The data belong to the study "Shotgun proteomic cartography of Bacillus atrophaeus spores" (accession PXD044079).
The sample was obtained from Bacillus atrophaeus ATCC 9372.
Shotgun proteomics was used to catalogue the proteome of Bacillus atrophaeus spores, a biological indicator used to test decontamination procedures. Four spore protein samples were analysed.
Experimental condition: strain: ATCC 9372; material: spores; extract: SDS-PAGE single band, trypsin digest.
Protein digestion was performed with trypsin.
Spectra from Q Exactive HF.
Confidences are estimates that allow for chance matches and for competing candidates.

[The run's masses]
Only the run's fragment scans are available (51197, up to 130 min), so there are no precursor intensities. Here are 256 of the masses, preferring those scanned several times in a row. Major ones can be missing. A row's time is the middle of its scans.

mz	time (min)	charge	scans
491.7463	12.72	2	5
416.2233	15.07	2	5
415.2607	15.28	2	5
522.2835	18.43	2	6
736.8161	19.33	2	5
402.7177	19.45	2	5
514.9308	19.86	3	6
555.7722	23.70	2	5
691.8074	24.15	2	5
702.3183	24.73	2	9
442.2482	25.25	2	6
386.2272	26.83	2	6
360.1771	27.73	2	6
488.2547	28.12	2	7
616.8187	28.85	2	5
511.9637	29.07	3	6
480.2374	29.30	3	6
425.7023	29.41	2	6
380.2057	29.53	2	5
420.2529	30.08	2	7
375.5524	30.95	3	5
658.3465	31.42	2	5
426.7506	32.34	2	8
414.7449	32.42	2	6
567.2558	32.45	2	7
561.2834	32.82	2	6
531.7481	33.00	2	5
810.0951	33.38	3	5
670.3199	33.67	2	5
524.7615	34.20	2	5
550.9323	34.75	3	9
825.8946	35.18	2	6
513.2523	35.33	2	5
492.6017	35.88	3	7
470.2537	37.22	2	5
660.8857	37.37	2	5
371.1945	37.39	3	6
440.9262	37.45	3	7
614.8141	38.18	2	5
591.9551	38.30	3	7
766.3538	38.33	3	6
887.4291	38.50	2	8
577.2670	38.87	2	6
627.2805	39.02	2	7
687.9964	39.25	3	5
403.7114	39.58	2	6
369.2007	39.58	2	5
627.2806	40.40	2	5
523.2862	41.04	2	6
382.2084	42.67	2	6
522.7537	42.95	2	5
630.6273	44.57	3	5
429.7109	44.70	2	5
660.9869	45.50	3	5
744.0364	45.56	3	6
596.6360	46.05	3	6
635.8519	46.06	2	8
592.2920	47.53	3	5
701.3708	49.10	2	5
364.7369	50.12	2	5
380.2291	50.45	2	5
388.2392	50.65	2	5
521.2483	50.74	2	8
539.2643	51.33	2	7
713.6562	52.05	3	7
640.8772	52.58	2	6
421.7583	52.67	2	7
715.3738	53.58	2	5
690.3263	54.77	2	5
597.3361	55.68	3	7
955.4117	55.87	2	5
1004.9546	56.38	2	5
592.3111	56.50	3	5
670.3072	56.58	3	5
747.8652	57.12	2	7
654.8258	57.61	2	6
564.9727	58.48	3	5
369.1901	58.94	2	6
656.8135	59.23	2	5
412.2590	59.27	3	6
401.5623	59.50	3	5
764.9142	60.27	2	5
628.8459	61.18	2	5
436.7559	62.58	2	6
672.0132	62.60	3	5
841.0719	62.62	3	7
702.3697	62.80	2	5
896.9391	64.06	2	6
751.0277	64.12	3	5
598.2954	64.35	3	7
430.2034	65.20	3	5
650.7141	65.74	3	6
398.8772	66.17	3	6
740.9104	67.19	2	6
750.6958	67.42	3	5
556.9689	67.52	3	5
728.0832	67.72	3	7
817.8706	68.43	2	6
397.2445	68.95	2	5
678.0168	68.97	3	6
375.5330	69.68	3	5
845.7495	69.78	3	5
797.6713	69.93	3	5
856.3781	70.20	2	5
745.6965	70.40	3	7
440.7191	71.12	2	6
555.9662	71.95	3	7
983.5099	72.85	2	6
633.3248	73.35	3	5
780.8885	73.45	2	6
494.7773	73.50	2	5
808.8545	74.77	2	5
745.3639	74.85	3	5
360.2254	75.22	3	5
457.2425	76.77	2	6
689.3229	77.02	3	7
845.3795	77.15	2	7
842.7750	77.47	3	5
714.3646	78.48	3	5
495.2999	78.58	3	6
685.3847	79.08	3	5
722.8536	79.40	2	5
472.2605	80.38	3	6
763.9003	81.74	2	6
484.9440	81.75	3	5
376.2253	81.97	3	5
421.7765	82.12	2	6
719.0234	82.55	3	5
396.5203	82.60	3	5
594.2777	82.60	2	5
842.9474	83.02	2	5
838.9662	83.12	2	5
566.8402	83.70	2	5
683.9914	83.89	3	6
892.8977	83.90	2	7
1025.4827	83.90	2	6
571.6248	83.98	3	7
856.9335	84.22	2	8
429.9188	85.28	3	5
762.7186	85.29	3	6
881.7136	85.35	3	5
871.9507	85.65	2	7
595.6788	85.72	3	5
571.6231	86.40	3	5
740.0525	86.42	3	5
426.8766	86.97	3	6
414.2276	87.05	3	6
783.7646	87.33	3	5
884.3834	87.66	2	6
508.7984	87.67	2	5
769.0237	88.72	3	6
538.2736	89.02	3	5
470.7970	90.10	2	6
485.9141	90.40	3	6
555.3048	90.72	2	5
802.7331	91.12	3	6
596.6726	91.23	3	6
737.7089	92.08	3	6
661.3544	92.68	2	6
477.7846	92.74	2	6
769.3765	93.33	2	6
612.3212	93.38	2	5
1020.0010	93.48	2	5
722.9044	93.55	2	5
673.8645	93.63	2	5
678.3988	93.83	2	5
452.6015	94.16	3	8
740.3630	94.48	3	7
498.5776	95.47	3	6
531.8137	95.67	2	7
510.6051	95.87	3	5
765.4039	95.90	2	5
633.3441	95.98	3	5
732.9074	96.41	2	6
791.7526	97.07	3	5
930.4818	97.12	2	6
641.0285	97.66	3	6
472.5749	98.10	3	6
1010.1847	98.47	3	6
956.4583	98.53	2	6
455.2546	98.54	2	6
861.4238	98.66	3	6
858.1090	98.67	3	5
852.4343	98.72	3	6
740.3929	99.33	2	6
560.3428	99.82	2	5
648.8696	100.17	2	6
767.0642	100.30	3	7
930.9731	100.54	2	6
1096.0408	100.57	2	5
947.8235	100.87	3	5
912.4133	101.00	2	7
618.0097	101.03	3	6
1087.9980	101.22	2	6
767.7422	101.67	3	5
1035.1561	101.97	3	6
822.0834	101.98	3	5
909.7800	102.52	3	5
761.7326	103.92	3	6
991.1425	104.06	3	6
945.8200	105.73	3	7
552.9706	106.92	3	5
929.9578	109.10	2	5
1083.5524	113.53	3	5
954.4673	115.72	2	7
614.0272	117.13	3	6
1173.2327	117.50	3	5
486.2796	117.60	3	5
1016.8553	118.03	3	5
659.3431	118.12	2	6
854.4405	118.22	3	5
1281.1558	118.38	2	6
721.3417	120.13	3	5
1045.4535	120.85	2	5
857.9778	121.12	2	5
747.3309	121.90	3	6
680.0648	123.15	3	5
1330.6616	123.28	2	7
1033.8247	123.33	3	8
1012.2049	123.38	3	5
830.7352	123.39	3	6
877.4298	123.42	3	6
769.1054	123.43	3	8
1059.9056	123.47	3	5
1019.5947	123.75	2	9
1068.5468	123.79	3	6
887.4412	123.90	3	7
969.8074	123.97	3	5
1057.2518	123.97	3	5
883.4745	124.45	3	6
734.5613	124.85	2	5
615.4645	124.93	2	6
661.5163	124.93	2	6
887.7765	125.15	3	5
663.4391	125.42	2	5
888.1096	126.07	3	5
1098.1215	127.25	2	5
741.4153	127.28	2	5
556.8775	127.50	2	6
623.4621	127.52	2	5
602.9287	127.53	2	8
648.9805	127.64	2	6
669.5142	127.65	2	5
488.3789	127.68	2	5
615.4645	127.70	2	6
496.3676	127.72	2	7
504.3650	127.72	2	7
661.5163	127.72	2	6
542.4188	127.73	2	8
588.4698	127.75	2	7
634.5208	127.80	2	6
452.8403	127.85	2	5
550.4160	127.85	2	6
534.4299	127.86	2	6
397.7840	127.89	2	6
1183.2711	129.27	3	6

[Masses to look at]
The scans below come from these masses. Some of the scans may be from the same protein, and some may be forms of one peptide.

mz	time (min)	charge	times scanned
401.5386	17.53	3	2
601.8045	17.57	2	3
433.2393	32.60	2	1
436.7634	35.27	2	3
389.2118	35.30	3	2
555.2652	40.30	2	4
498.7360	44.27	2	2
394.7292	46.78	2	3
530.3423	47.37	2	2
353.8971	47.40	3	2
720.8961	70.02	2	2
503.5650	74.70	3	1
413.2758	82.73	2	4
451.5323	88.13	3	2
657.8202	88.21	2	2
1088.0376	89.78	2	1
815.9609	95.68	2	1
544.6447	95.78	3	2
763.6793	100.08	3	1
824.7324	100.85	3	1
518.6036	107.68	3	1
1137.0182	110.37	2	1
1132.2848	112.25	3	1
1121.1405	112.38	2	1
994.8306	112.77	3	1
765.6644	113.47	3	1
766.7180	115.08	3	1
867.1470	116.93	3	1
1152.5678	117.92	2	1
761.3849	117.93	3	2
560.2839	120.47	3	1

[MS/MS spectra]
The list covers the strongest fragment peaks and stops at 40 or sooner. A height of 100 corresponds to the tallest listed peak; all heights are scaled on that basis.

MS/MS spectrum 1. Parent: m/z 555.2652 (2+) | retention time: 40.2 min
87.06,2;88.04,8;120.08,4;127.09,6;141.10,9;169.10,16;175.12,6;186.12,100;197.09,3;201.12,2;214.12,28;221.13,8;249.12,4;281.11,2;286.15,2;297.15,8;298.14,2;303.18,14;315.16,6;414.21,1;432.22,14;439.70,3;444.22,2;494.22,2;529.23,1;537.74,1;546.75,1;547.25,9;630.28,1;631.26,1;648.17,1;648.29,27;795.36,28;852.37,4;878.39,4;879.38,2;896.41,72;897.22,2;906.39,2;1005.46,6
Peak identities: a1+ at 87.06, imm D at 88.04, imm F at 120.08, y1+ at 175.12, a2+ at 186.12, b2-NH3+ at 197.09, int VT at 201.12, b2+ at 214.12, int TF-CO at 221.13, int TF at 249.12, y2-NH3+ at 286.15, b3-H2O+ at 297.15, b3-NH3+ at 298.14, y2+ at 303.18, b3+ at 315.16, y3-H2O+ at 414.21, y3+ at 432.22, y7-H2O++ at 439.70, b4-H2O+ at 444.22, prec-NH3++ at 546.75, y4+ at 547.25, y5-H2O+ at 630.28, y5-NH3+ at 631.26, y5+ at 648.29, y6+ at 795.36, y7-H2O+ at 878.39, y7-NH3+ at 879.38, y7+ at 896.41
Peptide matches: {"NVTFTDEQR": "almost certain, 99%"}
Source protein: DNA-directed RNA polymerase subunit beta' (rpoC, A0ABM5M3F4)

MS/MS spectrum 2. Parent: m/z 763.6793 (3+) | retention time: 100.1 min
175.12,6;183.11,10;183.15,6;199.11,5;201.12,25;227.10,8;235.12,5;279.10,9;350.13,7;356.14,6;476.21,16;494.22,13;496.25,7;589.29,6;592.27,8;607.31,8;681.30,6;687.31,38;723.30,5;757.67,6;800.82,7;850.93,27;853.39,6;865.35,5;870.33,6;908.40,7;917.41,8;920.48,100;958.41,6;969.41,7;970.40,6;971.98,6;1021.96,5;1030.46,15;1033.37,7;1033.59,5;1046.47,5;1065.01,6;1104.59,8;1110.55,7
Peak identities: y1+ at 175.12, b4+ at 476.21, b5+ at 589.29, y6+ at 592.27, b6-NH3+ at 687.31, y7+ at 723.30, prec-H2O+++ at 757.67, y8+ at 870.33, y9-CH4SO+ at 969.41, b9+ at 1046.47
Peptide matches: {"LM(+15.99)QSLDEVNPIYM(+15.99)MSDSGAR": "highly likely, 85%"}
Source protein: DNA-directed RNA polymerase subunit beta' (rpoC, A0ABM5M3F4)

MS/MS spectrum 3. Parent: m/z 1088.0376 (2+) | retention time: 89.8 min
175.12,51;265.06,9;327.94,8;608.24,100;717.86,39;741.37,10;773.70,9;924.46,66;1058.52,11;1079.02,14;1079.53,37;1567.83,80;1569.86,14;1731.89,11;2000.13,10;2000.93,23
Peak identities: y1+ at 175.12, y5+ at 608.24, y12++ at 717.86, b7+ at 741.37, y16++ at 924.46, prec-H2O++ at 1079.02, prec-NH3++ at 1079.53, b14+ at 1567.83, b18+ at 2000.93
Peptide matches: {"LVDVAQDVIIRETDC(+57.02)GTDR": "about even, 60%"}
Source protein: DNA-directed RNA polymerase subunit beta' (rpoC, A0ABM5M3F4), if the peptide is right

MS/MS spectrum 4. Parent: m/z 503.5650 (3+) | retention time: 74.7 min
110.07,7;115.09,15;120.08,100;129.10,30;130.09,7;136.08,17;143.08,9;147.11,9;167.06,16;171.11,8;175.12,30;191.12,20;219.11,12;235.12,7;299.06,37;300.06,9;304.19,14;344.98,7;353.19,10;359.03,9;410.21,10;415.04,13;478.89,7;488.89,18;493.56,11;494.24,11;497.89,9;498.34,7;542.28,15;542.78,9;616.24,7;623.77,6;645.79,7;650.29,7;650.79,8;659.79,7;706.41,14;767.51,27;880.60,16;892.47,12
Peak identities: imm F at 120.08, imm Y at 136.08, y1+ at 175.12, a2+ at 191.12, b2+ at 219.11, y4++ at 304.19, y7++ at 494.24, prec-NH3+++ at 497.89, y10++ at 645.79
Peptide matches: {"FATSDLNDLYRR with a calcium ion in place of two protons (+37.947 Da); the site is not settled": "about even, 40%"}
Source protein: DNA-directed RNA polymerase subunit beta' (rpoC, A0ABM5M3F4), if the peptide is right

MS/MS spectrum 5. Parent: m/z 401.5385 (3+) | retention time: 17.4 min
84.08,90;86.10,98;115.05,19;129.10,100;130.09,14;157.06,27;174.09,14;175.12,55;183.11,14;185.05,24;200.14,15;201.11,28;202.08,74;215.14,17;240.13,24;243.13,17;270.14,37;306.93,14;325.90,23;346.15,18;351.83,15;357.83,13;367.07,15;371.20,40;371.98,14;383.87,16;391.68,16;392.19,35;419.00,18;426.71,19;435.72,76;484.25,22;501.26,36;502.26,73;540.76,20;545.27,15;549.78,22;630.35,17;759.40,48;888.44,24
Peak identities: imm K-NH3 at 84.08, imm L/I at 86.10, a2+ at 174.09, y1+ at 175.12, b2-NH3+ at 185.05, y3++ at 201.11, b2+ at 202.08, int IE-CO at 215.14, int IE at 243.13, y6-H2O++ at 371.20, y7-H2O++ at 435.72, y4-H2O+ at 484.25, y8++ at 501.26, y4+ at 502.26, y9-NH3++ at 549.78, y5+ at 630.35, y6+ at 759.40, y7+ at 888.44
Peptide matches: {"SNIEEKTPER": "almost certain, 99%"}
Source protein: DNA-directed RNA polymerase subunit beta' (rpoC, A0ABM5M3F4)

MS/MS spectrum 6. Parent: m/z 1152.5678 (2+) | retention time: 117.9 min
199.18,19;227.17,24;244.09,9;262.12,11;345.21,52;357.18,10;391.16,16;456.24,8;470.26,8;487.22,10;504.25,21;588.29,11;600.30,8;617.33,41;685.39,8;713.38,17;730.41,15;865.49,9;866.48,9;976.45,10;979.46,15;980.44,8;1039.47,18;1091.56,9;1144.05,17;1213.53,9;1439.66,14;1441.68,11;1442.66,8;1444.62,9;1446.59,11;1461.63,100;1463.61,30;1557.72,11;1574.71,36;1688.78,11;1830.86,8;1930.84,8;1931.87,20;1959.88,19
Peak identities: a2+ at 199.18, b2+ at 227.17, int NE at 244.09, int FN at 262.12, y3+ at 345.21, int NEI at 357.18, int FNE at 391.16, y4-H2O+ at 456.24, int NEIL at 470.26, y5+ at 588.29, b5-NH3+ at 600.30, b5+ at 617.33, b6-NH3+ at 713.38, b6+ at 730.41, y8+ at 979.46, y17++ at 1039.47, b9+ at 1091.56, prec-NH3++ at 1144.05, y10+ at 1213.53, y12-NH3+ at 1444.62, y12+ at 1461.63, y13-NH3+ at 1557.72, y13+ at 1574.71, b15+ at 1830.86, y16+ at 1930.84, b16+ at 1959.88
Peptide matches: {"LIFNEILPESFPYMNEPTK + a sodium ion in place of a proton (+21.982 Da) (site open)": "highly likely, 90%"}
Source protein: DNA-directed RNA polymerase subunit beta' (rpoC, A0ABM5M3F4)

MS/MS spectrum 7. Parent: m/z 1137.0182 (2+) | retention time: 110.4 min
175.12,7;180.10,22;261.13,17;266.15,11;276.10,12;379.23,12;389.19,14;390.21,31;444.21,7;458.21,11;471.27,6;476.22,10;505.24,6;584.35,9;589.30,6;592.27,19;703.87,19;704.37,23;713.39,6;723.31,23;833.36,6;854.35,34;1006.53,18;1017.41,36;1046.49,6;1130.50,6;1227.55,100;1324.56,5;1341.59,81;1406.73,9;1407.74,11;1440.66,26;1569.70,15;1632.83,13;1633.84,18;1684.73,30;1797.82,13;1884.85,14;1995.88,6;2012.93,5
Compared with scan 2, the neutral mass is about 15.99 Da lighter. Recurring here: scan 2's b4+, b5+, b9+, y1+, y6+ and y7+. Shifted by that mass: that scan's y8+ to 854.35.
Peak identities: y1+ at 175.12, b2+ at 261.13, int M(+15.99)Q at 276.10, b3+ at 389.19, y4+ at 390.21, int QSLD at 444.21, b4-H2O+ at 458.21, b4+ at 476.22, y5+ at 505.24, b5+ at 589.30, y6+ at 592.27, y7+ at 723.31, b7+ at 833.36, y8+ at 854.35, y9+ at 1017.41, b9+ at 1046.49, y10+ at 1130.50, y11+ at 1227.55, y12-NH3+ at 1324.56, y12+ at 1341.59, y13+ at 1440.66, y14+ at 1569.70, y15+ at 1684.73, y16+ at 1797.82, y17+ at 1884.85, y18-NH3+ at 1995.88
Peptide matches: {"LM(+15.99)QSLDEVNPIYMMSDSGAR": "almost certain, 99%"}
Source protein: DNA-directed RNA polymerase subunit beta' (rpoC, A0ABM5M3F4)

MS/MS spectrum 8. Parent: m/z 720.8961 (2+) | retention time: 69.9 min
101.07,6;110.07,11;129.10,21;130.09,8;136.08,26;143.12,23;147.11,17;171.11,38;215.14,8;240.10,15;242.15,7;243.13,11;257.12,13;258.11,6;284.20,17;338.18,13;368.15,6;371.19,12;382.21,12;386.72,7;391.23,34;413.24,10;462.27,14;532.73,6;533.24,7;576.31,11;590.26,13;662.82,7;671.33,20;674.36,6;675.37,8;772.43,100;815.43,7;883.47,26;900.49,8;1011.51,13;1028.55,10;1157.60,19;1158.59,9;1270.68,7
Peak identities: imm Q at 101.07, y1-H2O+ at 129.10, y1-NH3+ at 130.09, a2+ at 143.12, y1+ at 147.11, b2+ at 171.11, int IE-CO at 215.14, int EQ-H2O at 240.10, int IE at 243.13, int QQ at 257.12, int EQ at 258.11, b3+ at 284.20, int IEQ at 371.19, int PVNA at 382.21, y7++ at 386.72, y3+ at 391.23, b4+ at 413.24, y4+ at 462.27, y5+ at 576.31, y6+ at 675.37, y7+ at 772.43, y8-NH3+ at 883.47, y8+ at 900.49, y9-NH3+ at 1011.51, y9+ at 1028.55, y10+ at 1157.60, y11+ at 1270.68
Peptide matches: {"AVIEQQPVNAPFK": "almost certain, 99%"}
Source protein: DNA-directed RNA polymerase subunit beta' (rpoC, A0ABM5M3F4)

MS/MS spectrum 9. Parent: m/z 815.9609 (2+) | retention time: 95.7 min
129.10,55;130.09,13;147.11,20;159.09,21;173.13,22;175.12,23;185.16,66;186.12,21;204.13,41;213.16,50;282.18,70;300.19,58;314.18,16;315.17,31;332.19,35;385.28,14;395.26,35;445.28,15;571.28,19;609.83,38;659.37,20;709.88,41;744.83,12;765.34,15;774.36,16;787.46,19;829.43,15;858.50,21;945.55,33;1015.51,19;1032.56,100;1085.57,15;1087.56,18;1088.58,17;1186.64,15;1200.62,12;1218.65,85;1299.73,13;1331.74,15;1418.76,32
Peak identities: y1-H2O+ at 129.10, y1-NH3+ at 130.09, y1+ at 147.11, imm W at 159.09, a2+ at 185.16, y2-H2O+ at 186.12, y2+ at 204.13, b2+ at 213.16, b3-H2O+ at 282.18, b3+ at 300.19, y3-H2O+ at 314.18, y3-NH3+ at 315.17, y3+ at 332.19, b4-H2O+ at 395.26, y4+ at 445.28, y11++ at 609.83, y6+ at 659.37, y13++ at 709.88, y7+ at 787.46, y8+ at 858.50, y9+ at 945.55, y10+ at 1032.56, b10+ at 1087.56, b11+ at 1186.64, y11-H2O+ at 1200.62, y11+ at 1218.65, b12+ at 1299.73, y12+ at 1331.74, y13+ at 1418.76
Peptide matches: {"VISIWSSAKDVIQGK": "almost certain, 99%"}
Source protein: DNA-directed RNA polymerase subunit beta' (rpoC, A0ABM5M3F4)

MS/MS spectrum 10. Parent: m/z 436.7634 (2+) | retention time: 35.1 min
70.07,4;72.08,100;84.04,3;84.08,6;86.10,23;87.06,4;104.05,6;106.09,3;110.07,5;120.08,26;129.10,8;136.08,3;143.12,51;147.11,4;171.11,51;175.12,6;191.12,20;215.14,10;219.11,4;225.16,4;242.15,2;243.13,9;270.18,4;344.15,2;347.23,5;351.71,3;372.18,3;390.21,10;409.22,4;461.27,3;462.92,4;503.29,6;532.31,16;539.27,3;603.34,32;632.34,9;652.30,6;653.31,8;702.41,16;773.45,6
Peak identities: imm V at 72.08, imm K-NH3 at 84.08, imm L/I at 86.10, imm N at 87.06, y1-H2O+ at 129.10, a2+ at 143.12, y1+ at 147.11, b2+ at 171.11, int AVA at 242.15, b3+ at 270.18, y3+ at 347.23, y7++ at 351.71, y4+ at 461.27, y5+ at 532.31, y6+ at 603.34, y7+ at 702.41, y8+ at 773.45
Peptide matches: {"VAVAANSLK": "almost certain, 99%"}
Source protein: DNA-directed RNA polymerase subunit beta' (rpoC, A0ABM5M3F4)

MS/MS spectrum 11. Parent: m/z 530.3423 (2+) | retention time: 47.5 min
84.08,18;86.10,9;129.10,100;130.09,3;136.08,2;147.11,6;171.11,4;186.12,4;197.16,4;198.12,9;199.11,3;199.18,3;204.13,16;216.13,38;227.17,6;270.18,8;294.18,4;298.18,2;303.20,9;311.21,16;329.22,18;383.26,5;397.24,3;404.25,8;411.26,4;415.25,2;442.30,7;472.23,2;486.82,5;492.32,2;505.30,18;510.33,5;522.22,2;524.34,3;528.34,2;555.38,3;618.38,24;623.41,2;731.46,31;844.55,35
Peak identities: imm K-NH3 at 84.08, imm L/I at 86.10, y1-H2O+ at 129.10, y1-NH3+ at 130.09, y1+ at 147.11, y2-H2O+ at 186.12, b2-H2O+ at 198.12, b2-NH3+ at 199.11, int LL-CO at 199.18, y2+ at 204.13, b2+ at 216.13, int LL at 227.17, y3+ at 303.20, b3-H2O+ at 311.21, b3+ at 329.22, y4+ at 404.25, int ITTV at 415.25, b4+ at 442.30, y9++ at 486.82, y5+ at 505.30, b5+ at 555.38, y6+ at 618.38, y7+ at 731.46, y8+ at 844.55
Peptide matches: {"SKLLITTVGK": "almost certain, 99%"}
Source protein: DNA-directed RNA polymerase subunit beta' (rpoC, A0ABM5M3F4)

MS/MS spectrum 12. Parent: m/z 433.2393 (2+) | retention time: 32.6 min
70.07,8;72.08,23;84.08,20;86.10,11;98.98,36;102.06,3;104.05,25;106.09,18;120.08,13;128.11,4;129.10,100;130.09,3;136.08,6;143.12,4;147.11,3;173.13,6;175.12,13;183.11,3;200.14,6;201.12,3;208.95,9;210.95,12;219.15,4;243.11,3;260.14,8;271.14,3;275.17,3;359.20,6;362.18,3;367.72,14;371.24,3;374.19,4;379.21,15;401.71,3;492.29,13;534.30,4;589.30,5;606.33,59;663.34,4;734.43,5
Peak identities: imm K-NH3 at 84.08, imm L/I at 86.10, imm M at 104.05, imm F at 120.08, y1+ at 175.12, b2-NH3+ at 243.11, b2+ at 260.14, y6-NH3++ at 359.20, y3-NH3+ at 362.18, y6++ at 367.72, b3+ at 374.19, y3+ at 379.21, y4+ at 492.29, y5+ at 606.33, y6+ at 734.43
Peptide matches: {"MKNLGFR": "almost certain, 99%"}
Source protein: DNA-directed RNA polymerase subunit beta' (rpoC, A0ABM5M3F4)

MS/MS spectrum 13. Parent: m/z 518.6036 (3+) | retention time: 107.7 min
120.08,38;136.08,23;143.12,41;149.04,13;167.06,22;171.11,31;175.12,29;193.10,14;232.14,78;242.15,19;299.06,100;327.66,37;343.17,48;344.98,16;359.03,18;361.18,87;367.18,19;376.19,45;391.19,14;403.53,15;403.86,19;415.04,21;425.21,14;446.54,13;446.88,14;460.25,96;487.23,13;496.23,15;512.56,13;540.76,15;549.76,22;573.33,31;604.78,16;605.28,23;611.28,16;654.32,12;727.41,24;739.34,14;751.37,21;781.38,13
Peak identities: imm F at 120.08, a2+ at 143.12, b2+ at 171.11, y1+ at 175.12, y2+ at 232.14, int IQ at 242.15, y3-H2O+ at 343.17, y3+ at 361.18, y4+ at 460.25, y5+ at 573.33
Peptide matches: {"LGIQAFEPTLVEGR, carrying an aluminium ion in place of three protons (+23.958 Da) at an undetermined site": "about even, 40%"}
Source protein: DNA-directed RNA polymerase subunit beta' (rpoC, A0ABM5M3F4), if the peptide is right

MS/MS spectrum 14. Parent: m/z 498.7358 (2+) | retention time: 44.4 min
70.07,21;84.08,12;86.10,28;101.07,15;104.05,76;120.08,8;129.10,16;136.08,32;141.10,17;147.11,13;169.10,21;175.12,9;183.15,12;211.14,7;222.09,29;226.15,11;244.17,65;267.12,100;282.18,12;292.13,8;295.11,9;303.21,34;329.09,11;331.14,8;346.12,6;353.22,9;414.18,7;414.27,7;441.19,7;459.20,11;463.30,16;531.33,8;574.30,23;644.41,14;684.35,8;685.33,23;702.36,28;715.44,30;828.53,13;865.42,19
Peak identities: imm P at 70.07, imm K-NH3 at 84.08, imm L/I at 86.10, imm Q at 101.07, imm M at 104.05, y1-H2O+ at 129.10, imm Y at 136.08, y1+ at 147.11, int LP-CO at 183.15, int LP at 211.14, y2-H2O+ at 226.15, y2+ at 244.17, a2+ at 267.12, int YQ at 292.13, b2+ at 295.11, int C(+57.02)GL at 331.14, int QC(+57.02)G at 346.12, y4+ at 414.27, int QC(+57.02)GL at 459.20, y5+ at 574.30, y6-NH3+ at 685.33, y6+ at 702.36, y7+ at 865.42
Peptide matches: {"MYQC(+57.02)GLPK": "almost certain, 99%"}
Source protein: DNA-directed RNA polymerase subunit beta' (rpoC, A0ABM5M3F4)

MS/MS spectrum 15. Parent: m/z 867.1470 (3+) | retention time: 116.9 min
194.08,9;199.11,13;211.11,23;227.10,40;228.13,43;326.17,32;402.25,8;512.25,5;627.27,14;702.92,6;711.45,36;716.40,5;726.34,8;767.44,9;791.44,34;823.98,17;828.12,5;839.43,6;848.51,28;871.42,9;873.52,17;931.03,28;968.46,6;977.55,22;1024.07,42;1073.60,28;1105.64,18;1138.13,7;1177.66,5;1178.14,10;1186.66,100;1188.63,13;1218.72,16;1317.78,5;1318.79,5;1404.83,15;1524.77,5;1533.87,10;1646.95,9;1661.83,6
Peak identities: int PE-CO at 199.11, b2-NH3+ at 211.11, int PE at 227.10, b2+ at 228.13, int PEV at 326.17, y3+ at 402.25, int PEVW at 512.25, int PEVWD at 627.27, y12++ at 702.92, y6+ at 711.45, int PEVWDV at 726.34, y13++ at 767.44, y20+++ at 791.44, y14++ at 823.98, y7+ at 848.51, y15++ at 873.52, y16++ at 931.03, y8+ at 977.55, y17++ at 1024.07, y18++ at 1073.60, y9+ at 1105.64, y19++ at 1138.13, y20-H2O++ at 1177.66, y20-NH3++ at 1178.14, y20++ at 1186.66, y10+ at 1218.72, y12+ at 1404.83, y13+ at 1533.87, y14+ at 1646.95
Peptide matches: {"VQPEVWDVLESVIKEHPVLLNR": "almost certain, 99%"}
Source protein: DNA-directed RNA polymerase subunit beta' (rpoC, A0ABM5M3F4)

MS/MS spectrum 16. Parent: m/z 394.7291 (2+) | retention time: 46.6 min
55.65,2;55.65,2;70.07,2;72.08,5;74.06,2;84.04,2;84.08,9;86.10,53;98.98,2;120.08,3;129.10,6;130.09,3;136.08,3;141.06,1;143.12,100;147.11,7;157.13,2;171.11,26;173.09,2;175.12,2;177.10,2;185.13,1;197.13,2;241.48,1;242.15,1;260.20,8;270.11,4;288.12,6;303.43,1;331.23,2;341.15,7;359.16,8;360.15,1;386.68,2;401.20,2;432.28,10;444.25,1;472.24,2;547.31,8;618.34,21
Peak identities: imm T at 74.06, imm K-NH3 at 84.08, imm L/I at 86.10, y1-H2O+ at 129.10, y1-NH3+ at 130.09, a2+ at 143.12, y1+ at 147.11, int LA-CO at 157.13, b2+ at 171.11, int TA at 173.09, int LA at 185.13, b3+ at 242.15, y2+ at 260.20, int ADT-H2O at 270.11, int ADT at 288.12, y3+ at 331.23, int ADTA at 359.16, int LADT at 401.20, y4+ at 432.28, y5+ at 547.31, y6+ at 618.34
Peptide matches: {"GLADTALK": "almost certain, 99%"}
Source protein: DNA-directed RNA polymerase subunit beta' (rpoC, A0ABM5M3F4)

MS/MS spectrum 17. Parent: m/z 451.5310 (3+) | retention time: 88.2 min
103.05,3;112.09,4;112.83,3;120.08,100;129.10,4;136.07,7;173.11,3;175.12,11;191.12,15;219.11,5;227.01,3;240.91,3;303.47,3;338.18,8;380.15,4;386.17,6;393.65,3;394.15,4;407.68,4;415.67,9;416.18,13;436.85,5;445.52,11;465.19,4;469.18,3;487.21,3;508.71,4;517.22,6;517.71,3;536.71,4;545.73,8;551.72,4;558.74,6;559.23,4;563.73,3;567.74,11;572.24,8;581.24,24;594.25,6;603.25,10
Peak identities: imm R-NH3 at 112.09, imm F at 120.08, imm Y at 136.07, y1+ at 175.12, a2+ at 191.12, b2+ at 219.11, y2+ at 338.18, y6-NH3++ at 407.68, y6++ at 416.18, prec-H2O+++ at 445.52, y7-NH3++ at 465.19, y8++ at 517.22, y9-NH3++ at 559.23, y9++ at 567.74, y10-H2O++ at 594.25, y10++ at 603.25
Peptide matches: {"FATSDLNDLYR and a calcium ion in place of two protons (+37.947 Da), position not fixed by the fragments": "highly likely, 90%"}
Source protein: DNA-directed RNA polymerase subunit beta' (rpoC, A0ABM5M3F4)

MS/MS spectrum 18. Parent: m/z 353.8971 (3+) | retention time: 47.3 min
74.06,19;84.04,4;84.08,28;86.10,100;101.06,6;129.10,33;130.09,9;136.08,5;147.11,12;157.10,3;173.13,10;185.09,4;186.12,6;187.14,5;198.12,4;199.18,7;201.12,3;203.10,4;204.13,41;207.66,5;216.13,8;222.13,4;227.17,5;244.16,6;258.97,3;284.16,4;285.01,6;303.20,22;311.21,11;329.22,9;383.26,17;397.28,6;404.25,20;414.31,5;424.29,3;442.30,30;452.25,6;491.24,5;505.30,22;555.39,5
The same neutral mass as scan 11, at another charge and at about the same time. The peaks in common include that scan's b3+, b4+, b5+, y1+, y2+, y3+, y4+ and y5+.
Peak identities: y1++ at 74.06, imm K-NH3 at 84.08, imm L/I at 86.10, y1-H2O+ at 129.10, y1-NH3+ at 130.09, y1+ at 147.11, int VG at 157.10, int TV-CO at 173.13, int TT-H2O at 185.09, y2-H2O+ at 186.12, b2-H2O+ at 198.12, int LL-CO at 199.18, int TV at 201.12, int TT at 203.10, y2+ at 204.13, b2+ at 216.13, int LL at 227.17, y3+ at 303.20, b3-H2O+ at 311.21, b3+ at 329.22, y4+ at 404.25, a4+ at 414.31, b4-H2O+ at 424.29, b4+ at 442.30, y5+ at 505.30, b5+ at 555.39
Peptide matches: {"SKLLITTVGK": "almost certain, 99%"}
Source protein: DNA-directed RNA polymerase subunit beta' (rpoC, A0ABM5M3F4)

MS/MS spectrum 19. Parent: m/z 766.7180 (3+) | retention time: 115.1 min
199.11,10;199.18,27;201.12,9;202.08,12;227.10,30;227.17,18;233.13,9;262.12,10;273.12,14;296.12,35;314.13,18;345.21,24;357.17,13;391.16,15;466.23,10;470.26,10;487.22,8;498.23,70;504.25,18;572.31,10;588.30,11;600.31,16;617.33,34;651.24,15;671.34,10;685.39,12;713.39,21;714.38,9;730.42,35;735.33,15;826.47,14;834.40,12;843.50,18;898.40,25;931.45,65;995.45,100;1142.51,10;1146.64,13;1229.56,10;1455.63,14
Relative to scan 6, the neutral mass is about 5.99 Da lighter. The peaks in common include that scan's b2+, b5+, b6+, y3+ and y5+. Shifted by that mass: that scan's y12+ to 1455.63.
Peak identities: int PT at 199.11, a2+ at 199.18, int PE at 227.10, b2+ at 227.17, int FN at 262.12, int PES-H2O at 296.12, int PES at 314.13, y3+ at 345.21, int NEI at 357.17, int FNE at 391.16, y8-CH4SO++ at 466.23, int NEIL at 470.26, y8++ at 498.23, int IFNE at 504.25, y5+ at 588.30, b5-NH3+ at 600.31, b5+ at 617.33, int PYM(+15.99)NE at 651.24, y6-CH4SO+ at 671.34, b6-NH3+ at 713.39, b6+ at 730.42, y6+ at 735.33, b7-NH3+ at 826.47, y7-CH4SO+ at 834.40, b7+ at 843.50, y7+ at 898.40, y8-CH4SO+ at 931.45, y8+ at 995.45, y9+ at 1142.51, y10+ at 1229.56, y12+ at 1455.63
Peptide matches: {"LIFNEILPESFPYM(+15.99)NEPTK": "almost certain, 99%"}
Source protein: DNA-directed RNA polymerase subunit beta' (rpoC, A0ABM5M3F4)

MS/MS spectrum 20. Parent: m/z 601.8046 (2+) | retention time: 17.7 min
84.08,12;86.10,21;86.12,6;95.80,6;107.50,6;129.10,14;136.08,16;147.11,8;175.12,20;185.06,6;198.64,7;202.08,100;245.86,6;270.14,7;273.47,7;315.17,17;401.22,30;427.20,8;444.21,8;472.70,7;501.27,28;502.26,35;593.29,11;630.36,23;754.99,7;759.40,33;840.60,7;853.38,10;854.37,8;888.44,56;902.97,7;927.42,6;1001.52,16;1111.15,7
Same neutral mass as scan 5, at another charge and at about the same time. The peaks in common include that scan's b2+, y1+, y4+, y5+, y6+, y7+ and y8++.
Peak identities: imm K-NH3 at 84.08, imm L/I at 86.10, y1+ at 175.12, b2-NH3+ at 185.06, b2+ at 202.08, b3+ at 315.17, y3+ at 401.22, b4+ at 444.21, y8++ at 501.27, y4+ at 502.26, prec-NH3++ at 593.29, y5+ at 630.36, y6+ at 759.40, y7+ at 888.44, y8+ at 1001.52
Peptide matches: {"SNIEEKTPER": "almost certain, 99%"}
Source protein: DNA-directed RNA polymerase subunit beta' (rpoC, A0ABM5M3F4)

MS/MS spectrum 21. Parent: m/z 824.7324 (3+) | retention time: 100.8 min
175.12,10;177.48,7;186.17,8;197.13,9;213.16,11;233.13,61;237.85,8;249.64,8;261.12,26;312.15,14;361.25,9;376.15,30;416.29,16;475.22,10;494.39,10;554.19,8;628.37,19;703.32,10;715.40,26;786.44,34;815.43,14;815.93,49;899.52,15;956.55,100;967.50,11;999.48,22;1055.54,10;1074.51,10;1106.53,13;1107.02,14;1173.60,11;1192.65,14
Peak identities: y1+ at 175.12, b2-CH4SO+ at 197.13, a2+ at 233.13, b2+ at 261.12, b3-CH4SO+ at 312.15, b3+ at 376.15, y3+ at 416.29, b4+ at 475.22, y5+ at 628.37, b6+ at 703.32, y6+ at 715.40, y7+ at 786.44, y8+ at 899.52, y9+ at 956.55, y17++ at 999.48, y19++ at 1106.53
Peptide matches: {"M(+15.99)LDVNNFEYM(+15.99)NIGLASPDKIR": "almost certain, 99%"}
Source protein: DNA-directed RNA polymerase subunit beta' (rpoC, A0ABM5M3F4)

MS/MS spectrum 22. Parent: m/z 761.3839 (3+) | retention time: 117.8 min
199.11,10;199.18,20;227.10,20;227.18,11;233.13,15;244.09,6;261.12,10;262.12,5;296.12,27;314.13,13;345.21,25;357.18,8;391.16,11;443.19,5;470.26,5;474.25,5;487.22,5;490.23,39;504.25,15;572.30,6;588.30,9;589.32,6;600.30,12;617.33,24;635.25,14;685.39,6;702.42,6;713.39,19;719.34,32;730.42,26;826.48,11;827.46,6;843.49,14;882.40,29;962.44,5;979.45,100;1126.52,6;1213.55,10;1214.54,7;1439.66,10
Compared with scan 19, this peptide measures about 16.00 Da lighter. Shared peaks include scan 19's b2+, b5+, b6+, b7+, y3+ and y5+. Moved by the same mass, divided by the ion's charge: that scan's y6+ to 719.34, y7+ to 882.40, y8+ to 979.45, y8++ to 490.23, y9+ to 1126.52.
Peak identities: int PT at 199.11, a2+ at 199.18, int PE at 227.10, b2+ at 227.18, int PY-CO at 233.13, int NE at 244.09, int PY at 261.12, int FN at 262.12, int PES-H2O at 296.12, int PES at 314.13, y3+ at 345.21, int NEI at 357.18, int FNE at 391.16, int NEIL at 470.26, y4+ at 474.25, y8++ at 490.23, int IFNE at 504.25, y5+ at 588.30, b5-NH3+ at 600.30, b5+ at 617.33, int PYMNE at 635.25, a6+ at 702.42, b6-NH3+ at 713.39, y6+ at 719.34, b6+ at 730.42, b7-NH3+ at 826.48, b7+ at 843.49, y7+ at 882.40, y8-NH3+ at 962.44, y8+ at 979.45, y9+ at 1126.52, y10+ at 1213.55, y12+ at 1439.66
Peptide matches: {"LIFNEILPESFPYMNEPTK": "almost certain, 99%"}
Source protein: DNA-directed RNA polymerase subunit beta' (rpoC, A0ABM5M3F4)

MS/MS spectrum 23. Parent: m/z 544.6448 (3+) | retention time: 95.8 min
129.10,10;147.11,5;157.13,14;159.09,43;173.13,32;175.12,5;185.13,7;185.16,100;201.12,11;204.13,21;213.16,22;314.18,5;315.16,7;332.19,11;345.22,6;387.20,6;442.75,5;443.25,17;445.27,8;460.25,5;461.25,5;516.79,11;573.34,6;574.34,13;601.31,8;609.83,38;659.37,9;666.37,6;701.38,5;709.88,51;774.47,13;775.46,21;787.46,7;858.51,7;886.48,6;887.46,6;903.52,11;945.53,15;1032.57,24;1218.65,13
Peak identities: y1-H2O+ at 129.10, y1+ at 147.11, imm W at 159.09, int IS-CO at 173.13, a2+ at 185.16, int IS at 201.12, y2+ at 204.13, b2+ at 213.16, y3-H2O+ at 314.18, y3-NH3+ at 315.16, y3+ at 332.19, int SIW at 387.20, y4+ at 445.27, y10++ at 516.79, y11-NH3++ at 601.31, y11++ at 609.83, y6+ at 659.37, y12++ at 666.37, y13-NH3++ at 701.38, y13++ at 709.88, y7+ at 787.46, y8+ at 858.51, y9+ at 945.53, y10+ at 1032.57, y11+ at 1218.65
Peptide matches: {"VISIWSSAKDVIQGK at M+1": "almost certain, 99%"}
Source protein: DNA-directed RNA polymerase subunit beta' (rpoC, A0ABM5M3F4)

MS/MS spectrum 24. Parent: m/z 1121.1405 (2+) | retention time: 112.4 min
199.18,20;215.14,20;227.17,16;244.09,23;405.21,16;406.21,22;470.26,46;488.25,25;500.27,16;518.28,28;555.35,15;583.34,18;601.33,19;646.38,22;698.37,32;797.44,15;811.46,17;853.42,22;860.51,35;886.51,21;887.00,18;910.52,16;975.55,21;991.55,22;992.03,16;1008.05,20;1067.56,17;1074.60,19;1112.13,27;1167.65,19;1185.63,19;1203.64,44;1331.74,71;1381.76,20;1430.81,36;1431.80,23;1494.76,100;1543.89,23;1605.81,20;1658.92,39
Peak identities: a2+ at 199.18, b2+ at 227.17, int QD at 244.09, b4+ at 470.26, y4-H2O+ at 500.27, y4+ at 518.28, a5+ at 555.35, b5+ at 583.34, y5+ at 646.38, b6+ at 698.37, b7+ at 811.46, y7+ at 860.51, y15++ at 886.51, b8+ at 910.52, y8+ at 975.55, b17++ at 991.55, y17++ at 1008.05, y9+ at 1074.60, prec-H2O++ at 1112.13, b10+ at 1167.65, y10-H2O+ at 1185.63, y10+ at 1203.64, y11+ at 1331.74, b12+ at 1381.76, y12+ at 1430.81, y13+ at 1543.89, y14+ at 1658.92
Peptide matches: {"LLQDIDLVKEVDTLKEELK": "highly likely, 90%"}
Source protein: DNA-directed RNA polymerase subunit beta' (rpoC, A0ABM5M3F4)
Probable second peptide in the scan: TIFSGIQPSGSVTLGNYIGAMK, 2+, precursor 1121.08. Ions: b2+ at 215.14, y4+ at 406.21, y8+ at 853.42, y10+ at 1067.56, y15+ at 1494.76

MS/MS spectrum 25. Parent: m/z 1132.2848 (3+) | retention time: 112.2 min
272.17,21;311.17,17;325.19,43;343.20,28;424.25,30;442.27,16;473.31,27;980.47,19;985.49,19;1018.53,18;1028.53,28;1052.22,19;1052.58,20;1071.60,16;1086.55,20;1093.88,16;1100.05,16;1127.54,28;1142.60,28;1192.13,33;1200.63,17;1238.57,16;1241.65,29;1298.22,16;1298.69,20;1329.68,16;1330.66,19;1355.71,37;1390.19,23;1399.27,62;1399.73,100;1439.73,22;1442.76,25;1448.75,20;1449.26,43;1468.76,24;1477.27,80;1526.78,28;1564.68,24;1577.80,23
Peak identities: b4-H2O+ at 325.19, b4+ at 343.20, b5-H2O+ at 424.25, b5+ at 442.27, y4+ at 473.31, y18++ at 1028.53, y10+ at 1071.60, y20++ at 1142.60, y21++ at 1192.13, y11+ at 1200.63, y22++ at 1241.65, y23++ at 1298.22, y12+ at 1329.68, y24++ at 1355.71, y25++ at 1399.27, y26-H2O++ at 1439.73, y13+ at 1442.76, y26++ at 1448.75, y26++ M+1 at 1449.26, y27-NH3++ at 1468.76, y27++ at 1477.27, y28++ at 1526.78
Peptide matches: {"AGITVGVSDIVVLDDKQEILEEAQGKVDNVLK": "highly likely, 90%"}
Source protein: DNA-directed RNA polymerase subunit beta' (rpoC, A0ABM5M3F4)

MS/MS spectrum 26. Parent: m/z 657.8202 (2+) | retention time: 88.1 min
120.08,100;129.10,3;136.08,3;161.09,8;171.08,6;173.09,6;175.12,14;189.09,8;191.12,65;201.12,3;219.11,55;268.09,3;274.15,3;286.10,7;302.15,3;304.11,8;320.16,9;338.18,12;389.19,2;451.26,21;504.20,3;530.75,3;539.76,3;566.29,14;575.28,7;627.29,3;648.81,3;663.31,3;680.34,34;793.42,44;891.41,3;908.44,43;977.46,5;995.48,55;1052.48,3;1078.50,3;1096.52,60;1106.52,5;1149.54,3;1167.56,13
Relative to scan 17, this peptide measures about 37.95 Da lighter. Shared peaks include scan 17's b2+, y1+ and y2+.
Peak identities: imm F at 120.08, imm Y at 136.08, int TS-CO at 161.09, int TS-H2O at 171.08, int AT at 173.09, y1+ at 175.12, int TS at 189.09, a2+ at 191.12, b2+ at 219.11, int TSD-H2O at 286.10, b3-H2O+ at 302.15, int TSD at 304.11, b3+ at 320.16, y2+ at 338.18, b4-H2O+ at 389.19, y3+ at 451.26, b5-H2O+ at 504.20, y9-H2O++ at 539.76, y4+ at 566.29, y10-H2O++ at 575.28, prec-H2O++ at 648.81, y5-NH3+ at 663.31, y5+ at 680.34, y6+ at 793.42, y7+ at 908.44, b9+ at 977.46, y8+ at 995.48, y9+ at 1096.52, y10+ at 1167.56
Peptide matches: {"FATSDLNDLYR": "almost certain, 99%"}
Source protein: DNA-directed RNA polymerase subunit beta' (rpoC, A0ABM5M3F4)

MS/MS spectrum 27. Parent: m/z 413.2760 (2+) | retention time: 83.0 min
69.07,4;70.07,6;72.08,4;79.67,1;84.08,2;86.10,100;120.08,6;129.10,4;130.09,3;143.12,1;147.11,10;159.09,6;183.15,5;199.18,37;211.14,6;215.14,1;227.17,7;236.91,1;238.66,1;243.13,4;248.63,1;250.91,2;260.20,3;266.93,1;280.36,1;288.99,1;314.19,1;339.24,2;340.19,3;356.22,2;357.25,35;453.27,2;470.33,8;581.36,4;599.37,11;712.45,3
Peak identities: imm P at 70.07, imm K-NH3 at 84.08, imm L/I at 86.10, y1-H2O+ at 129.10, y1-NH3+ at 130.09, y1+ at 147.11, int LP-CO at 183.15, a2+ at 199.18, int LP at 211.14, int IE-CO at 215.14, b2+ at 227.17, int IE at 243.13, y2+ at 260.20, y3-H2O+ at 339.24, int ELP at 340.19, b3+ at 356.22, y3+ at 357.25, int IELP at 453.27, y4+ at 470.33, y5-H2O+ at 581.36, y5+ at 599.37, y6+ at 712.45
Peptide matches: {"IIELPIK": "almost certain, 99%"}
Source protein: DNA-directed RNA polymerase subunit beta' (rpoC, A0ABM5M3F4)

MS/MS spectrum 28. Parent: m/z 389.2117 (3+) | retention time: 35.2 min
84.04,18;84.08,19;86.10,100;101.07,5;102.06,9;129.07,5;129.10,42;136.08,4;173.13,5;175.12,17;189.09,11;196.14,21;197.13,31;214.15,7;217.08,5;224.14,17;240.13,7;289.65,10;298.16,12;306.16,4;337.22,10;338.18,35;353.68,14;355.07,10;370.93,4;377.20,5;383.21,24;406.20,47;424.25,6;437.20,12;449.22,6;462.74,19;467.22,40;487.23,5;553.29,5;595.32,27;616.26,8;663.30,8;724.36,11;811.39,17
Peak identities: imm E-H2O at 84.04, imm K-NH3 at 84.08, imm L/I at 86.10, a1+ at 101.07, imm E at 102.06, imm Y at 136.08, y1+ at 175.12, int SE-CO at 189.09, a2+ at 214.15, int SE at 217.08, b2-H2O+ at 224.14, y4-NH3++ at 289.65, y4++ at 298.16, b3-H2O+ at 337.22, y2+ at 338.18, y5-H2O++ at 353.68, prec-H2O+++ at 383.21, y6++ at 406.20, b4-H2O+ at 424.25, y3-H2O+ at 449.22, y7++ at 462.74, y3+ at 467.22, b5-H2O+ at 553.29, y4+ at 595.32, y5+ at 724.36, y6+ at 811.39
Peptide matches: {"QLLSEKEYR": "almost certain, 99%"}
Source protein: DNA-directed RNA polymerase subunit beta' (rpoC, A0ABM5M3F4)

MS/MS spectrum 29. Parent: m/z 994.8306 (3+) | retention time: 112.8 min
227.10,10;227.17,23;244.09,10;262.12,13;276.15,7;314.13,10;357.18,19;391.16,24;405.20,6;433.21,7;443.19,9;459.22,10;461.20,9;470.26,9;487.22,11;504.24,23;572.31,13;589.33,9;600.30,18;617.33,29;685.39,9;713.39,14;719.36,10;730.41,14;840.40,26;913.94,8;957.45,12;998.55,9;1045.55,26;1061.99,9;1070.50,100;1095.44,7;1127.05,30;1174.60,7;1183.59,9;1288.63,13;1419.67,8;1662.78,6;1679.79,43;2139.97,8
Relative to scan 22, the neutral mass is about 700.34 Da heavier. The peaks in common include that scan's b2+, b5+ and b6+. Shifted by that mass: that scan's y3+ to 1045.55 (y9+ here), y4+ to 1174.60 (y10+ here), y5+ to 1288.63 (y11+ here), y6+ to 1419.67 (y12+ here), y8+ to 1679.79 (y14+ here).
Peak identities: int PE at 227.10, b2+ at 227.17, int NE at 244.09, int FN at 262.12, y2+ at 276.15, int PES at 314.13, int NEI at 357.18, int FNE at 391.16, y3+ at 405.20, int PESF at 461.20, int NEIL at 470.26, int IFNE at 504.24, a5+ at 589.33, b5-NH3+ at 600.30, b5+ at 617.33, b6-NH3+ at 713.39, y6+ at 719.36, b6+ at 730.41, y14++ at 840.40, y15++ at 913.94, y16++ at 957.45, y9+ at 1045.55, y18-NH3++ at 1061.99, y18++ at 1070.50, y19++ at 1127.05, y10+ at 1174.60, y20++ at 1183.59, y11+ at 1288.63, y12+ at 1419.67, y14-NH3+ at 1662.78, y14+ at 1679.79, y18+ at 2139.97
Peptide matches: {"LIFNEILPESFPYMNEPTKSNIEEK": "almost certain, 99%"}
Source protein: DNA-directed RNA polymerase subunit beta' (rpoC, A0ABM5M3F4)

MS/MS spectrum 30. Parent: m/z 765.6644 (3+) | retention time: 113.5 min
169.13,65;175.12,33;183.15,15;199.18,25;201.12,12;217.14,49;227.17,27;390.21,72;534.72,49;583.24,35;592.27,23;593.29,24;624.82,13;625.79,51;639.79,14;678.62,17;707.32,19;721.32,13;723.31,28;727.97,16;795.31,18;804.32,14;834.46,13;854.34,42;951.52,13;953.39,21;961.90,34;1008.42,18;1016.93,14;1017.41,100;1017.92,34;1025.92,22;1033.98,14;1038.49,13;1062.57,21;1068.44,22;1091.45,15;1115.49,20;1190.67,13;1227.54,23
Against scan 2, this peptide measures about 5.96 Da heavier. Recurring here: scan 2's y1+, y6+ and y7+.
Peak identities: y1+ at 175.12, int SL at 201.12, a2+ at 217.14, y4+ at 390.21, y6+ at 592.27, y7+ at 723.31, y19+++ at 727.97, y14-H2O++ at 795.31, y14++ at 804.32, y8+ at 854.34, y17-NH3++ at 953.39, y17++ at 961.90, y18-H2O++ at 1016.93, y9+ at 1017.41, y18++ at 1025.92, b9+ at 1068.44, y19++ at 1091.45, y11+ at 1227.54
Peptide matches: {"LMQSLDEVNPIYMMSDSGAR plus a calcium ion in place of two protons (+37.947 Da), site not determined": "highly likely, 90%"}
Source protein: DNA-directed RNA polymerase subunit beta' (rpoC, A0ABM5M3F4)

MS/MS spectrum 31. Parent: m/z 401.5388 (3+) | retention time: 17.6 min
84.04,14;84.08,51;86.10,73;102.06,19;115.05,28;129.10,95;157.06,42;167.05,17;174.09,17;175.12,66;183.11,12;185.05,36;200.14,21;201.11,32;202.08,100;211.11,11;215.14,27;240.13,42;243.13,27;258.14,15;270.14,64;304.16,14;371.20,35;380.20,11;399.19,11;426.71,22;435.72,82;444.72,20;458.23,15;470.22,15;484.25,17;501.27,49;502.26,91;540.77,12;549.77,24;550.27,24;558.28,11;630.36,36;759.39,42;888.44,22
The same neutral mass as scan 20, at another charge and at about the same time. Shared peaks include that scan's b2+, y1+, y4+, y5+, y6+, y7+ and y8++.
Peak identities: imm E-H2O at 84.04, imm K-NH3 at 84.08, imm L/I at 86.10, imm E at 102.06, a2+ at 174.09, y1+ at 175.12, b2-NH3+ at 185.05, y3++ at 201.11, b2+ at 202.08, int IE-CO at 215.14, int EK-H2O at 240.13, int IE at 243.13, int EK at 258.14, y2+ at 304.16, y6-H2O++ at 371.20, y6++ at 380.20, y7-H2O++ at 435.72, y7++ at 444.72, y4-H2O+ at 484.25, y8++ at 501.27, y4+ at 502.26, y9-NH3++ at 549.77, y9-NH3++ M+1 at 550.27, y9++ at 558.28, y5+ at 630.36, y6+ at 759.39, y7+ at 888.44
Peptide matches: {"SNIEEKTPER": "almost certain, 99%"}
Source protein: DNA-directed RNA polymerase subunit beta' (rpoC, A0ABM5M3F4)

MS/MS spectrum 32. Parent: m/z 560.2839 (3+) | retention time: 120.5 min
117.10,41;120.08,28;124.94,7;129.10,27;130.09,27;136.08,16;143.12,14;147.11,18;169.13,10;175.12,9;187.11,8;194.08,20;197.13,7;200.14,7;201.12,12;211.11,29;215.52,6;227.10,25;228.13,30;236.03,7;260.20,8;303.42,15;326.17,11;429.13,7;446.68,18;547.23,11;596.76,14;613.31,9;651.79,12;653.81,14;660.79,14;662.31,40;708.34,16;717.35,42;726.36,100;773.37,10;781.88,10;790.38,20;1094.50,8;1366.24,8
Peak identities: y1-H2O+ at 129.10, y1-NH3+ at 130.09, y1+ at 147.11, int SV at 187.11, a2+ at 200.14, b2-NH3+ at 211.11, int PE at 227.10, b2+ at 228.13, y2+ at 260.20, int PEV at 326.17, y10++ at 613.31, y12-H2O++ at 717.35, y12++ at 726.36, y13-NH3++ at 781.88, y13++ at 790.38
Peptide matches: {"VQPEVWDVLESVIK and a calcium ion in place of two protons (+37.947 Da), position not fixed by the fragments": "about even, 40%"}
Source protein: DNA-directed RNA polymerase subunit beta' (rpoC, A0ABM5M3F4), if the peptide is right

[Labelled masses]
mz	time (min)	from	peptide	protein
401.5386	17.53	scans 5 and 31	SNIEEKTPER	rpoC
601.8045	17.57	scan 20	SNIEEKTPER	rpoC
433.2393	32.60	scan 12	MKNLGFR	rpoC
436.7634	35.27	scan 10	VAVAANSLK	rpoC
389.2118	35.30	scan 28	QLLSEKEYR	rpoC
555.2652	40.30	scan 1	NVTFTDEQR	rpoC
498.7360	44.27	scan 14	MYQC(+57.02)GLPK	rpoC
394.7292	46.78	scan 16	GLADTALK	rpoC
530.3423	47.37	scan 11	SKLLITTVGK	rpoC
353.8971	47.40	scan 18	SKLLITTVGK	rpoC
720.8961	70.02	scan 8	AVIEQQPVNAPFK	rpoC
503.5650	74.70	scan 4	FATSDLNDLYRR with a calcium ion in place of two protons (+37.947 Da) (unlocalised) (only a guess)	rpoC, if the peptide is right
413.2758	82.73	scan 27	IIELPIK	rpoC
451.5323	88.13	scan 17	FATSDLNDLYR plus a calcium ion in place of two protons (+37.947 Da), site not determined	rpoC
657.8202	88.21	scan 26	FATSDLNDLYR	rpoC
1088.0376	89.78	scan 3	LVDVAQDVIIRETDC(+57.02)GTDR (uncertain)	rpoC, if the peptide is right
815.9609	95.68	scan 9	VISIWSSAKDVIQGK	rpoC
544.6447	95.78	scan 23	VISIWSSAKDVIQGK at M+1	rpoC
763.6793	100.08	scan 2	LM(+15.99)QSLDEVNPIYM(+15.99)MSDSGAR	rpoC
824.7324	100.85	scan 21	M(+15.99)LDVNNFEYM(+15.99)NIGLASPDKIR	rpoC
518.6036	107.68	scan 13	LGIQAFEPTLVEGR + an aluminium ion in place of three protons (+23.958 Da) (site open) (only a guess)	rpoC, if the peptide is right
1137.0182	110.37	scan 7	LM(+15.99)QSLDEVNPIYMMSDSGAR	rpoC
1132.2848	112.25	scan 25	AGITVGVSDIVVLDDKQEILEEAQGKVDNVLK	rpoC
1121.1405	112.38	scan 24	LLQDIDLVKEVDTLKEELK	rpoC
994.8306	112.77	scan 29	LIFNEILPESFPYMNEPTKSNIEEK	rpoC
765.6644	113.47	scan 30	LMQSLDEVNPIYMMSDSGAR plus a calcium ion in place of two protons (+37.947 Da), site not determined	rpoC
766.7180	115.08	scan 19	LIFNEILPESFPYM(+15.99)NEPTK	rpoC
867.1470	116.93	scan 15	VQPEVWDVLESVIKEHPVLLNR	rpoC
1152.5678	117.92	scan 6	LIFNEILPESFPYMNEPTK with a sodium ion in place of a proton (+21.982 Da) (unlocalised)	rpoC
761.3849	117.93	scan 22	LIFNEILPESFPYMNEPTK	rpoC
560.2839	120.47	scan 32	VQPEVWDVLESVIK, carrying a calcium ion in place of two protons (+37.947 Da) at an undetermined site (only a guess)	rpoC, if the peptide is right

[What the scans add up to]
- Scans 1, 2, 5, 6, 7, 8, 9, 10, 11, 12, 14, 15, 16, 17, 18, 19, 20, 21, 22, 23, 24, 25, 26, 27, 28, 29, 30 and 31: 19 peptides of DNA-directed RNA polymerase subunit beta' (rpoC, A0ABM5M3F4). These scans cover residues 1-21, 148-156, 178-196, 249-259, 352-359, 393-414, 537-593, 604-616, 643-649, 654-685, 701-735, 758-764 and 786-793 of its 1199 residues. Scans 3, 4, 13 and 32 may belong here too.